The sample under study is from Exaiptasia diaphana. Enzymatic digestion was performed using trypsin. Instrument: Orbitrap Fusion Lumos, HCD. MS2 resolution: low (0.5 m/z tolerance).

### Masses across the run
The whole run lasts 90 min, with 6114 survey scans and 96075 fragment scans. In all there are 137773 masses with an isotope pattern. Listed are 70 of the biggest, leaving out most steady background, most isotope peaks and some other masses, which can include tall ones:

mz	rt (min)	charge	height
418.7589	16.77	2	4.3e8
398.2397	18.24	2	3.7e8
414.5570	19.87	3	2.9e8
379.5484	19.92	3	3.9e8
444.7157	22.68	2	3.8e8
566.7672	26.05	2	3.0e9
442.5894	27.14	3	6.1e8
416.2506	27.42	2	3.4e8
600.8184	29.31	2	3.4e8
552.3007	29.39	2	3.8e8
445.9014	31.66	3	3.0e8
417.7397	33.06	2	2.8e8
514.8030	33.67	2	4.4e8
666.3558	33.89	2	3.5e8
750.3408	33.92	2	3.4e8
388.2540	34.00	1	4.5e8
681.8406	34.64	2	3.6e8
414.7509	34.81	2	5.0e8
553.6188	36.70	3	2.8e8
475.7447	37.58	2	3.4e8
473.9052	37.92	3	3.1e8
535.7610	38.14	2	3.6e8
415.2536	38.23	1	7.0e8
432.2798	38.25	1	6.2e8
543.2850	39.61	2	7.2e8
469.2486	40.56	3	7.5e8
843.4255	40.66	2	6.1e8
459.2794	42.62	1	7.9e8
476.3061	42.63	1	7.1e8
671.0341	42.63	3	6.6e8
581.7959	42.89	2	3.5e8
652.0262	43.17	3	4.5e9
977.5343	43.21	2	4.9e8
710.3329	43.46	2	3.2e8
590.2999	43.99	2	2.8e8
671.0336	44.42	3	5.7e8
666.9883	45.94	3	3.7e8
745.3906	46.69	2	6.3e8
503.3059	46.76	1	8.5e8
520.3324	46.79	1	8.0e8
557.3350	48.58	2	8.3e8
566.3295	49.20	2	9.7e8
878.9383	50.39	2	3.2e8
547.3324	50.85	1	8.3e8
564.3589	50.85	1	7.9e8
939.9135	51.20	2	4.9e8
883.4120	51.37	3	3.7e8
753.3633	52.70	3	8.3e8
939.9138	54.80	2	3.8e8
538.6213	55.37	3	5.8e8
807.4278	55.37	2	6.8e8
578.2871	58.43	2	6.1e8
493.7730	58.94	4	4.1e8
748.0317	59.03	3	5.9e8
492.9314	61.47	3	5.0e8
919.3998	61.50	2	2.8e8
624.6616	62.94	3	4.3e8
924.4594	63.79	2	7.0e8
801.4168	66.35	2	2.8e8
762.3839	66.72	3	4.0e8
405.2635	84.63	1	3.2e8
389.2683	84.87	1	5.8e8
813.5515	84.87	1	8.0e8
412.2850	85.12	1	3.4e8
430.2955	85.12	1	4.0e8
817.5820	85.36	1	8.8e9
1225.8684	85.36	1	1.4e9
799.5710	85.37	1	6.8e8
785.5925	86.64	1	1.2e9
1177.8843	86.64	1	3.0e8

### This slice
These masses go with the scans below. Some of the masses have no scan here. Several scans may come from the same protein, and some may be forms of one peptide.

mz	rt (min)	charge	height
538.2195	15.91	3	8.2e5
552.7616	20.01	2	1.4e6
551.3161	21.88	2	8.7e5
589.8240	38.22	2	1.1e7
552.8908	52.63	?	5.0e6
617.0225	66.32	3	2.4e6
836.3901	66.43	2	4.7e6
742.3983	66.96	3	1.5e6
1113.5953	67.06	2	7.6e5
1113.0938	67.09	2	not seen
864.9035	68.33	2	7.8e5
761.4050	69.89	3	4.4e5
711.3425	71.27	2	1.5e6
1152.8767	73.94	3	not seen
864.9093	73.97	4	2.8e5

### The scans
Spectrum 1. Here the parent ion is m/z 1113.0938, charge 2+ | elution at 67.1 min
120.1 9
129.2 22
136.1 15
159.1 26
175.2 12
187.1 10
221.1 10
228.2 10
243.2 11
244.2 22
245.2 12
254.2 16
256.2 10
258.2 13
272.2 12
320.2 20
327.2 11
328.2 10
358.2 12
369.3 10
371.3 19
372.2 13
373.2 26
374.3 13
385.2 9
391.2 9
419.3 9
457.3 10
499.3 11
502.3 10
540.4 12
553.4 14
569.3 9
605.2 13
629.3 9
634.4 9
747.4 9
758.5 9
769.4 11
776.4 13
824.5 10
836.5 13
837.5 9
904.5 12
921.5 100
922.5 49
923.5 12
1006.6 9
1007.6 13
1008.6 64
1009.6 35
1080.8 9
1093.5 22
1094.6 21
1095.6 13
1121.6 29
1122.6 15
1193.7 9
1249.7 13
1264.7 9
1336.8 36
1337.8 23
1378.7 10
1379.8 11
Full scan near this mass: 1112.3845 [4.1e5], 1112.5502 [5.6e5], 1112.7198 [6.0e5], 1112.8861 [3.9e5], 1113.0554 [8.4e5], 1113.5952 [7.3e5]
Rank 1: YGVVLDEISQLSPPEVQPVR
ID confidence: 99%
Assignments:
* 175.2 = y1+
* 221.1 = b2+
* 256.2 = y2-H2O+
* 320.2 = b3+
* 371.3 = y3+
* 391.2 = a4+
* 419.3 = b4+
* 499.3 = y4+
* 629.3 = b6-H2O+
* 776.4 = b7+
* 824.5 = y7+
* 921.5 = y8+
* 922.5 = y8+ M+1
* 1008.6 = y9+
* 1009.6 = y9+ M+1
* 1121.6 = y10+
* 1122.6 = y10+ M+1
* 1249.7 = y11+
* 1336.8 = y12+
* 1337.8 = y12+ M+1

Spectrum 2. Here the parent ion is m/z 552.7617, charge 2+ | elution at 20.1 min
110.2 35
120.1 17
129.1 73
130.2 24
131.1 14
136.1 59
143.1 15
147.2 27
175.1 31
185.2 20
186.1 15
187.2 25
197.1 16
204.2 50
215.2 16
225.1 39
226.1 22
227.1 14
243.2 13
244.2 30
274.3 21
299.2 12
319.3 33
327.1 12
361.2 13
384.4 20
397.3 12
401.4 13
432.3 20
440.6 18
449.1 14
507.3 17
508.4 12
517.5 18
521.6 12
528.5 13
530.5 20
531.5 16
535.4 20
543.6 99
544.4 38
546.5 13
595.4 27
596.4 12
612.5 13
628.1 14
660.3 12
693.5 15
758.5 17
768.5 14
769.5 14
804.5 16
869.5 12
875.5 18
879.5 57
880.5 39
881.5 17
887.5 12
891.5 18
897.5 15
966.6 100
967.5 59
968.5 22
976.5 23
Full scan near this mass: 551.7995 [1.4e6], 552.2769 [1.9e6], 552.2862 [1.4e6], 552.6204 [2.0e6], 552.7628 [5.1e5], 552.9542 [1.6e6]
Rank 1: KDDEEEALR
ID confidence: 25%
Next best: KEDEQQEAK (prob. 5%); anything else (prob. 70%)
Assignments for the leading candidate:
* 175.1 = y1+
* 244.2 = b2+
* 543.6 = p-H2O++
* 976.5 = y8+

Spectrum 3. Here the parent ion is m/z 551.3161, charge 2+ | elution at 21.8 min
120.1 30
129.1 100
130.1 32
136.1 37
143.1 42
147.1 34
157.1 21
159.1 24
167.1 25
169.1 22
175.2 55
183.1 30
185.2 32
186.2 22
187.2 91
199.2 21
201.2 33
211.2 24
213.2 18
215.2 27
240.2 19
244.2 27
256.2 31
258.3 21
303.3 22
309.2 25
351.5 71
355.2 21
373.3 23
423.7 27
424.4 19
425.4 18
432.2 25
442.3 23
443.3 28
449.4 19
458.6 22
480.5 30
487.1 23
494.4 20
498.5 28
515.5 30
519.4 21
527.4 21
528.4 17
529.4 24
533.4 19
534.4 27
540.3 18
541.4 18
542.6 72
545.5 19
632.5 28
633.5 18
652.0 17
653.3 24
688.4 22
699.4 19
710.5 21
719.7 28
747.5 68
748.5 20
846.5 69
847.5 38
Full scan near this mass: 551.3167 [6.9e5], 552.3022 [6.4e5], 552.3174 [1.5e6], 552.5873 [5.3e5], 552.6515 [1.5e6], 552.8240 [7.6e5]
Rank 1: AAIVDSIEKR
ID confidence: 99%
Assignments:
* 143.1 = b2+
* 175.2 = y1+
* 256.2 = b3+
* 303.3 = y2+
* 355.2 = b4+
* 432.2 = y3+
* 442.3 = a5+
* 480.5 = y8++
* 527.4 = y4-H2O+
* 529.4 = a6+
* 542.6 = p-H2O++
* 545.5 = y4+
* 632.5 = y5+
* 747.5 = y6+
* 748.5 = y6+ M+1
* 846.5 = y7+
* 847.5 = y7+ M+1

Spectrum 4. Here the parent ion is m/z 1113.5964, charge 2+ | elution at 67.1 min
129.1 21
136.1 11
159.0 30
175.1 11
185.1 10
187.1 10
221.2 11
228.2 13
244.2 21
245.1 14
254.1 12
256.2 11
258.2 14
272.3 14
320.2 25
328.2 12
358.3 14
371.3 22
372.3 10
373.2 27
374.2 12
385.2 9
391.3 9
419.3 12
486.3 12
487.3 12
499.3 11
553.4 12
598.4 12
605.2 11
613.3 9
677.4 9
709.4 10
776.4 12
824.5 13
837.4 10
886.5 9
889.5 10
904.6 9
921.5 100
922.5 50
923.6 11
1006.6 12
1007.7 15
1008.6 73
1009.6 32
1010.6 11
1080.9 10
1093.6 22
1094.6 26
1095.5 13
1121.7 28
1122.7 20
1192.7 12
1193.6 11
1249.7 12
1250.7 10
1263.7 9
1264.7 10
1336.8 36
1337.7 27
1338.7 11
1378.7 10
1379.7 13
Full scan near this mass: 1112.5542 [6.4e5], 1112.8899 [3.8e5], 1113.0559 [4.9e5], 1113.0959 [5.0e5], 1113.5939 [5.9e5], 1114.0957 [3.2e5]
Rank 1: YGVVLDEISQLSPPEVQPVR isolated at M+1
ID confidence: 99%
Assignments:
* 175.1 = y1+
* 221.2 = b2+
* 256.2 = y2-H2O+
* 320.2 = b3+
* 371.3 = y3+
* 391.3 = a4+
* 419.3 = b4+
* 499.3 = y4+
* 598.4 = y5+
* 776.4 = b7+
* 824.5 = y7+
* 889.5 = b8+
* 921.5 = y8+
* 922.5 = y8+ M+1
* 1008.6 = y9+
* 1009.6 = y9+ M+1
* 1121.7 = y10+
* 1122.7 = y10+ M+1
* 1249.7 = y11+
* 1250.7 = y11+ M+1
* 1336.8 = y12+
* 1337.7 = y12+ M+1

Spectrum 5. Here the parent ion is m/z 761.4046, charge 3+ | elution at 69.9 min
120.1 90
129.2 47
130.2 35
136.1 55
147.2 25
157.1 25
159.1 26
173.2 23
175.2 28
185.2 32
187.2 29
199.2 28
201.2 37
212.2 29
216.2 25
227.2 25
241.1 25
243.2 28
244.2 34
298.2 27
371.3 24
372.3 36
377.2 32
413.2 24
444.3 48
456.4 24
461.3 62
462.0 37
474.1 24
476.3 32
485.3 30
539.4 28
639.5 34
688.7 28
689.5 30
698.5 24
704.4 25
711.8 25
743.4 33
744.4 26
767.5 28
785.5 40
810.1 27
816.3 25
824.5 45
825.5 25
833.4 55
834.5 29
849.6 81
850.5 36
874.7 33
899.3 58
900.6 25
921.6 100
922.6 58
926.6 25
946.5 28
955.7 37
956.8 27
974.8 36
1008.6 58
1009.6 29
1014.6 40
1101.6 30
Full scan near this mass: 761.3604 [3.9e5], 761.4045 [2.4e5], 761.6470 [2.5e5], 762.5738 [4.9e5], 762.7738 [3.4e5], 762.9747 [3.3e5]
Relative to scan 1, the neutral mass is about 57.02 Da heavier. The peaks in common include scan 1's y1+, y3+, y7+, y8+ and y9+. Moved by the same mass: that scan's b3+ to 377.2, b4+ to 476.3, b7+ to 833.4.
Rank 1: [Carbamidomethyl]-YGVVLDEISQLSPPEVQPVR
ID confidence: 55%
Next best: anything else (prob. 45%)
Assignments:
* 136.1 = immonium Y
* 157.1 = y1-H2O+
* 175.2 = y1+
* 371.3 = y3+
* 377.2 = b3+
* 461.3 = y8++
* 476.3 = b4+
* 704.4 = b6+
* 824.5 = y7+
* 825.5 = y7+ M+1
* 833.4 = b7+
* 834.5 = b7+ M+1
* 921.6 = y8+
* 922.6 = y8+ M+1
* 946.5 = b8+
* 1008.6 = y9+
* 1009.6 = y9+ M+1

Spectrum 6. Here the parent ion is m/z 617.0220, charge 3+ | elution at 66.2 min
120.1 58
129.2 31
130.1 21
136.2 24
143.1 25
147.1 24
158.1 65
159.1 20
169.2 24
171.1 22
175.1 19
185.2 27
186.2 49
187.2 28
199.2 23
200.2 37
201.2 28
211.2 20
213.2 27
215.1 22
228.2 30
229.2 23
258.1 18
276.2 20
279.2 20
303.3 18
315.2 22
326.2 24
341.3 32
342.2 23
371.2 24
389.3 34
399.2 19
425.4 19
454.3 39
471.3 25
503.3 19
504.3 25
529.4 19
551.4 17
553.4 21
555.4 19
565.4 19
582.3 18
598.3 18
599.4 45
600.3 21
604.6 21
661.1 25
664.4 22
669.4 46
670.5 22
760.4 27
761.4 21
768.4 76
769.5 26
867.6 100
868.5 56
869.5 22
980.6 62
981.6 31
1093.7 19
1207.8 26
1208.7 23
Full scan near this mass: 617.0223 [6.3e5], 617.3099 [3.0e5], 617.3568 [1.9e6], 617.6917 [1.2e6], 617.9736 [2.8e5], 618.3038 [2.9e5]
Rank 1: NAETLINLIVVSQHLGK
ID confidence: 99%
Assignments:
* 129.2 = y1-H2O+
* 147.1 = y1+
* 158.1 = a2+
* 169.2 = b2-NH3+
* 186.2 = b2+
* 315.2 = b3+
* 399.2 = b4-NH3+
* 425.4 = y8-H2O++
* 454.3 = y4+
* 529.4 = b5+
* 604.6 = y11++
* 661.1 = y12++
* 669.4 = y6+
* 670.5 = y6+ M+1
* 768.4 = y7+
* 769.5 = y7+ M+1
* 867.6 = y8+
* 868.5 = y8+ M+1
* 980.6 = y9+
* 981.6 = y9+ M+1
* 1093.7 = y10+
* 1207.8 = y11+
* 1208.7 = y11+ M+1

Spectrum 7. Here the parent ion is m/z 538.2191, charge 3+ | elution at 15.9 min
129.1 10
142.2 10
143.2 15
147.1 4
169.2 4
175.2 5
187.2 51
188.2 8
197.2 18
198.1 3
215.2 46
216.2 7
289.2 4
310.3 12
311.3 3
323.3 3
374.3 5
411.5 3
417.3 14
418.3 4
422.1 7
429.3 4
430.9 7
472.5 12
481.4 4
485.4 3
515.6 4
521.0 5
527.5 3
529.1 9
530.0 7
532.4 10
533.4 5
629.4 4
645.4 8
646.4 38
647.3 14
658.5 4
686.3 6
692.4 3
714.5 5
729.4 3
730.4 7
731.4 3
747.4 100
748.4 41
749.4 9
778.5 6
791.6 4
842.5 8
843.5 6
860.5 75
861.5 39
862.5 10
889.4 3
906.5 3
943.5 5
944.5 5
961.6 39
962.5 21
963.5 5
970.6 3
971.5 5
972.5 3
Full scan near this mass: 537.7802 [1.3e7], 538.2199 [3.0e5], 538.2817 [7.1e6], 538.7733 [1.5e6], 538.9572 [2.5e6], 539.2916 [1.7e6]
Rank 1: unidentified

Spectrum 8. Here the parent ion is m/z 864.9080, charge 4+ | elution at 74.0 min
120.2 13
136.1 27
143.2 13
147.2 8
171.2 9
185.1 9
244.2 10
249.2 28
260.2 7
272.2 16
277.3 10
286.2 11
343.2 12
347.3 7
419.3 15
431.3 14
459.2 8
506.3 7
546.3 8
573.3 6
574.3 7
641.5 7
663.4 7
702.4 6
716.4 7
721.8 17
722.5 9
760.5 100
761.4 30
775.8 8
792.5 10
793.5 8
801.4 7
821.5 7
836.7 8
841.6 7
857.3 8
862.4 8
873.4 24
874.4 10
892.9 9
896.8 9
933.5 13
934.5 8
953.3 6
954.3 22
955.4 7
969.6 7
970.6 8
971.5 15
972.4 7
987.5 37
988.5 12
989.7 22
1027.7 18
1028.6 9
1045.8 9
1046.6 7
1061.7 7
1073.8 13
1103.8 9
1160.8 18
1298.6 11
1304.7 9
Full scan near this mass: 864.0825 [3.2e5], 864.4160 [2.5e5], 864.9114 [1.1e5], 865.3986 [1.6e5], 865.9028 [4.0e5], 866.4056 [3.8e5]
Rank 1: [Acetyl]-AASGDVDELFDIKNHFFIGNYQAC[Carbamidomethyl]INEAQK
ID confidence: 90%
Assignments:
* 120.2 = immonium F
* 136.1 = immonium Y
* 147.2 = y1+
* 185.1 = b2+
* 244.2 = a3+
* 272.2 = b3+
* 862.4 = y7+
* 933.5 = y8+
* 934.5 = y8+ M+1
* 970.6 = y16++
* 1027.7 = y17++
* 1298.6 = b23++

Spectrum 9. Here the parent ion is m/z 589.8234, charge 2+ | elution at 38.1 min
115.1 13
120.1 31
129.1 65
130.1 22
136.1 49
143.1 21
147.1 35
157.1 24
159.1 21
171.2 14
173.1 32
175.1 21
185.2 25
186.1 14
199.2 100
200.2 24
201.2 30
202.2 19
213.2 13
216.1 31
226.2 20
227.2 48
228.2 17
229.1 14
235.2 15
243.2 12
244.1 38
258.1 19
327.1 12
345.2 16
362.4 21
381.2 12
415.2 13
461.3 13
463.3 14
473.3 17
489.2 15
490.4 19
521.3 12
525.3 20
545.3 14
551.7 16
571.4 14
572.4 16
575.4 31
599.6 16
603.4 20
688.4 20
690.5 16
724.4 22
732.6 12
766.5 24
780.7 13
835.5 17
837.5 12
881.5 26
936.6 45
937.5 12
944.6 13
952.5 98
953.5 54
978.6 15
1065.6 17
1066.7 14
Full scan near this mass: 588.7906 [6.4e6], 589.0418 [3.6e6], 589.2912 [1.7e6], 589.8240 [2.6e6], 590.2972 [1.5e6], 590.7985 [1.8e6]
Rank 1: ILADYLQNTK
ID confidence: 99%
Assignments:
* 129.1 = y1-H2O+
* 136.1 = immonium Y
* 147.1 = y1+
* 199.2 = a2+
* 227.2 = b2+
* 345.2 = y3-NH3+
* 362.4 = y3+
* 473.3 = y4-NH3+
* 490.4 = y4+
* 603.4 = y5+
* 766.5 = y6+
* 881.5 = y7+
* 952.5 = y8+
* 953.5 = y8+ M+1
* 1065.6 = y9+
* 1066.7 = y9+ M+1

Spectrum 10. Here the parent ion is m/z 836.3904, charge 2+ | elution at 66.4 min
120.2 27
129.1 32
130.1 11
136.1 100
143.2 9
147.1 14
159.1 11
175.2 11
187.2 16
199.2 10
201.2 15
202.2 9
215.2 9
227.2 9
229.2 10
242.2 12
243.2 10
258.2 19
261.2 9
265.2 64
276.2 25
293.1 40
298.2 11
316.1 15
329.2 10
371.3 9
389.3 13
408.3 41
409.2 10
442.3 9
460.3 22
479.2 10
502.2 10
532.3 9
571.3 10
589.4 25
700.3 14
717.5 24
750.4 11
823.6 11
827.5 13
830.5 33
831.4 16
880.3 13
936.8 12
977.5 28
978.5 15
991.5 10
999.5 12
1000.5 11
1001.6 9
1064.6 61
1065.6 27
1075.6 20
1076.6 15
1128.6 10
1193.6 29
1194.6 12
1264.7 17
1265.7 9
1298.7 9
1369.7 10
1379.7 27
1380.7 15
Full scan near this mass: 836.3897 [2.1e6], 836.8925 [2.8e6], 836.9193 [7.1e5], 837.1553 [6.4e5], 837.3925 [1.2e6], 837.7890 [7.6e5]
Rank 1: YEDAESFLQEALEK
ID confidence: 99%
Assignments:
* 120.2 = immonium F
* 129.1 = y1-H2O+
* 147.1 = y1+
* 258.2 = y2-H2O+
* 265.2 = a2+
* 276.2 = y2+
* 293.1 = b2+
* 371.3 = y3-H2O+
* 389.3 = y3+
* 408.3 = b3+
* 409.2 = b3+ M+1
* 442.3 = y4-H2O+
* 460.3 = y4+
* 479.2 = b4+
* 571.3 = y5-H2O+
* 589.4 = y5+
* 717.5 = y6+
* 827.5 = p-H2O++
* 830.5 = y7+
* 831.4 = y7+ M+1
* 977.5 = y8+
* 978.5 = y8+ M+1
* 1064.6 = y9+
* 1065.6 = y9+ M+1
* 1193.6 = y10+
* 1194.6 = y10+ M+1
* 1264.7 = y11+
* 1265.7 = y11+ M+1
* 1379.7 = y12+
* 1380.7 = y12+ M+1

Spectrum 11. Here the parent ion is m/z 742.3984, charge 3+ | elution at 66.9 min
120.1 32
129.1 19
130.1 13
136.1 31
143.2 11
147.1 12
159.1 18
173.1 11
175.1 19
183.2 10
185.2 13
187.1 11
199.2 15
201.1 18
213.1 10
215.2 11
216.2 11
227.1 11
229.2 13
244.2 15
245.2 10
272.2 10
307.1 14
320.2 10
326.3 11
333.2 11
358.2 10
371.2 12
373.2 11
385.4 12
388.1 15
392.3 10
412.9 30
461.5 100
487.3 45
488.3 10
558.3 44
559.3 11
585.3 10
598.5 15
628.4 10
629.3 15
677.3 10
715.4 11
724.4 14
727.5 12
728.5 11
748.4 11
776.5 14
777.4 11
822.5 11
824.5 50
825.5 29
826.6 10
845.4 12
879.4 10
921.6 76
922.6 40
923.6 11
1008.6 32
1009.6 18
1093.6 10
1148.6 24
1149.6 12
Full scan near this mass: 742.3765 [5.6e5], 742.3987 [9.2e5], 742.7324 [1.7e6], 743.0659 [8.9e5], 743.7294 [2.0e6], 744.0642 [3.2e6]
Same neutral mass as scan 1, at another charge and at about the same time. Recurring here: scan 1's b3+, b7+, y1+, y3+, y7+, y8+ and y9+.
Rank 1: YGVVLDEISQLSPPEVQPVR
ID confidence: 90%
Assignments:
* 136.1 = immonium Y
* 175.1 = y1+
* 320.2 = b3+
* 371.2 = y3+
* 412.9 = y7++
* 461.5 = y8++
* 598.5 = y5+
* 727.5 = y6+
* 776.5 = b7+
* 824.5 = y7+
* 825.5 = y7+ M+1
* 921.6 = y8+
* 922.6 = y8+ M+1
* 1008.6 = y9+
* 1009.6 = y9+ M+1

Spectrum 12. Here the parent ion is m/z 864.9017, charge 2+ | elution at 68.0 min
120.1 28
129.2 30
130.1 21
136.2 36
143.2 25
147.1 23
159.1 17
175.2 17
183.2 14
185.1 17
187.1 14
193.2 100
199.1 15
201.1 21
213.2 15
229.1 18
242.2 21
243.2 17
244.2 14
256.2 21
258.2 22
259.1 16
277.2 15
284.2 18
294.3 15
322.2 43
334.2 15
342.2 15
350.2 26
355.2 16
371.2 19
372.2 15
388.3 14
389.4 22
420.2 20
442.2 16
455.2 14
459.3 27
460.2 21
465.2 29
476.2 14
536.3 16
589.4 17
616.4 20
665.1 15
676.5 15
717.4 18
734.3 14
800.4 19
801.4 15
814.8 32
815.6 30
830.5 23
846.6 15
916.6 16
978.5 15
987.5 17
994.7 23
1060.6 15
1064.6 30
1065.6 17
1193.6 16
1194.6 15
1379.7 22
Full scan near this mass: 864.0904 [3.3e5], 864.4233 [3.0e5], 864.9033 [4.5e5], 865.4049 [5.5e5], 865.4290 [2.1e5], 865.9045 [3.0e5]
Relative to scan 10, the neutral mass is about 57.02 Da heavier. Shared peaks include that scan's y1+, y3+, y5+, y6+, y7+, y9+, y10+ and y12+. Moved by the same mass: scan 10's b2+ to 350.2, b3+ to 465.2, b4+ to 536.3.
Rank 1: [Carbamidomethyl]-YEDAESFLQEALEK
ID confidence: 70%
Next best: anything else (prob. 30%)
Assignments:
* 120.1 = immonium F
* 129.2 = y1-H2O+
* 136.2 = immonium Y
* 147.1 = y1+
* 193.2 = a1+
* 258.2 = y2-H2O+
* 322.2 = a2+
* 350.2 = b2+
* 389.4 = y3+
* 465.2 = b3+
* 536.3 = b4+
* 589.4 = y5+
* 717.4 = y6+
* 734.3 = b6-H2O+
* 830.5 = y7+
* 1064.6 = y9+
* 1065.6 = y9+ M+1
* 1193.6 = y10+
* 1194.6 = y10+ M+1
* 1379.7 = y12+

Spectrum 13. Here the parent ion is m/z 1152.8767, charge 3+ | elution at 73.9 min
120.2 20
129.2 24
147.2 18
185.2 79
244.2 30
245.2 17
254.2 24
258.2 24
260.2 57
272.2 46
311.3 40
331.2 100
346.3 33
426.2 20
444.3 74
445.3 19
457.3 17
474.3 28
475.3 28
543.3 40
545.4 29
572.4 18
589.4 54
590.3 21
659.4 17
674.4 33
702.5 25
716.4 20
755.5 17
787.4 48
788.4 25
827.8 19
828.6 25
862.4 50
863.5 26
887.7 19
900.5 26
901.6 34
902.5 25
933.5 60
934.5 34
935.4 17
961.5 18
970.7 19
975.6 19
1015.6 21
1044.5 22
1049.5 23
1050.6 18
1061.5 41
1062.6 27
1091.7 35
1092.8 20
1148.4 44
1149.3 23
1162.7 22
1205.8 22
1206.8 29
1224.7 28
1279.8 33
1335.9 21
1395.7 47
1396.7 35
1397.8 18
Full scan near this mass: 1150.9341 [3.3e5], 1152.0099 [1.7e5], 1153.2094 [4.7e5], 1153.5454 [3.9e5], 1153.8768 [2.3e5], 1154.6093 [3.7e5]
Same neutral mass as scan 8, at another charge and at about the same time. Shared peaks include scan 8's b2+, b3+, y1+, y7+, y8+ and y16++.
Rank 1: [Acetyl]-AASGDVDELFDIKNHFFIGNYQAC[Carbamidomethyl]INEAQK
ID confidence: 99%
Assignments:
* 120.2 = immonium F
* 147.2 = y1+
* 185.2 = b2+
* 244.2 = a3+
* 254.2 = b3-H2O+
* 258.2 = y2-NH3+
* 272.2 = b3+
* 346.3 = y3+
* 426.2 = b5-H2O+
* 444.3 = b5+
* 445.3 = b5+ M+1
* 457.3 = y4-H2O+
* 475.3 = y4+
* 543.3 = b6+
* 572.4 = y5-NH3+
* 589.4 = y5+
* 590.3 = y5+ M+1
* 702.5 = y6+
* 787.4 = b8+
* 788.4 = b8+ M+1
* 862.4 = y7+
* 863.5 = y7+ M+1
* 900.5 = b9+
* 901.6 = b16++
* 933.5 = y8+
* 934.5 = y8+ M+1
* 970.7 = y16++
* 1044.5 = y9-NH3+
* 1061.5 = y9+
* 1062.6 = y9+ M+1
* 1091.7 = y18++
* 1148.4 = y19++
* 1162.7 = b11+
* 1205.8 = y20++
* 1224.7 = y10+
* 1335.9 = y22++
* 1395.7 = y12+
* 1396.7 = y12+ M+1

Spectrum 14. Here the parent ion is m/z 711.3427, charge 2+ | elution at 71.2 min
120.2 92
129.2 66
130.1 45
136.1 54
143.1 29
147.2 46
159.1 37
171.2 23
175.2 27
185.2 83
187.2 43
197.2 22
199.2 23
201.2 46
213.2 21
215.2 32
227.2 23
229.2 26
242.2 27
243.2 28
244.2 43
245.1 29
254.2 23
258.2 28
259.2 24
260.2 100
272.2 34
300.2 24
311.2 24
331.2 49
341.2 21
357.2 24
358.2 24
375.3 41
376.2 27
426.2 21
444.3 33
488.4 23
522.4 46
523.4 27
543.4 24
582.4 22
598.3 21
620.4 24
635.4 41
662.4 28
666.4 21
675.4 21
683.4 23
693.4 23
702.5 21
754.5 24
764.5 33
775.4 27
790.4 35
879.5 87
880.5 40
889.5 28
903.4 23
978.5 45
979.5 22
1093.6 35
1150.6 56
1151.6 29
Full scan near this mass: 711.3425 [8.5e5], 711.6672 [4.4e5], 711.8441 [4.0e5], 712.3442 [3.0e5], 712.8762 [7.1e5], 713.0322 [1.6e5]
Compared with scan 8, this peptide measures about 2034.93 Da lighter. Shared peaks include that scan's b2+, b3+ and y1+.
Rank 1: [Acetyl]-AASGDVDELFDIK
ID confidence: 99%
Assignments:
* 120.2 = immonium F
* 129.2 = y1-H2O+
* 147.2 = y1+
* 185.2 = b2+
* 242.2 = y2-H2O+
* 243.2 = y2-NH3+
* 244.2 = a3+
* 254.2 = b3-H2O+
* 260.2 = y2+
* 272.2 = b3+
* 311.2 = b4-H2O+
* 357.2 = y3-H2O+
* 358.2 = y3-NH3+
* 375.3 = y3+
* 426.2 = b5-H2O+
* 444.3 = b5+
* 522.4 = y4+
* 543.4 = b6+
* 635.4 = y5+
* 702.5 = p-H2O++
* 764.5 = y6+
* 879.5 = y7+
* 880.5 = y7+ M+1
* 978.5 = y8+
* 979.5 = y8+ M+1
* 1093.6 = y9+
* 1150.6 = y10+
* 1151.6 = y10+ M+1

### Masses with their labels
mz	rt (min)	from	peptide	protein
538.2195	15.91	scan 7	no label	-
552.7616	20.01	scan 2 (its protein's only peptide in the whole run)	KDDEEEALR (only a guess)	Small subunit processome component 20 homolog (A0A913WTJ7), if the peptide is right (rests on one peptide)
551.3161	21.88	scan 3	AAIVDSIEKR	Coatomer subunit epsilon (A0A913X3R3)
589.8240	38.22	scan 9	ILADYLQNTK	Coatomer subunit epsilon (A0A913X3R3)
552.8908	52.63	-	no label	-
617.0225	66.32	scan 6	NAETLINLIVVSQHLGK	Coatomer subunit epsilon (A0A913X3R3)
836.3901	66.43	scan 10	YEDAESFLQEALEK	Coatomer subunit epsilon (A0A913X3R3)
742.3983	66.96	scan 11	YGVVLDEISQLSPPEVQPVR	Coatomer subunit epsilon (A0A913X3R3)
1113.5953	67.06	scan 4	YGVVLDEISQLSPPEVQPVR isolated at M+1	Coatomer subunit epsilon (A0A913X3R3)
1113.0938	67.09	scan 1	YGVVLDEISQLSPPEVQPVR	Coatomer subunit epsilon (A0A913X3R3)
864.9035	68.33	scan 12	[Carbamidomethyl]-YEDAESFLQEALEK (uncertain)	Coatomer subunit epsilon (A0A913X3R3), if the peptide is right
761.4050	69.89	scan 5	[Carbamidomethyl]-YGVVLDEISQLSPPEVQPVR (uncertain)	Coatomer subunit epsilon (A0A913X3R3), if the peptide is right
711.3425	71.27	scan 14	[Acetyl]-AASGDVDELFDIK	Coatomer subunit epsilon (A0A913X3R3)
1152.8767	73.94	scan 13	[Acetyl]-AASGDVDELFDIKNHFFIGNYQAC[Carbamidomethyl]INEAQK	Coatomer subunit epsilon (A0A913X3R3)
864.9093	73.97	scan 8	[Acetyl]-AASGDVDELFDIKNHFFIGNYQAC[Carbamidomethyl]INEAQK	Coatomer subunit epsilon (A0A913X3R3)

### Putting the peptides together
- Scans 1, 3, 4, 6, 8, 9, 10, 11, 13 and 14: 7 peptides of Coatomer subunit epsilon (A0A913X3R3). These scans cover residues 2-31, 57-86, 89-98, 222-235 and 239-255 of its 297 residues. Scans 5 and 12 may belong here too.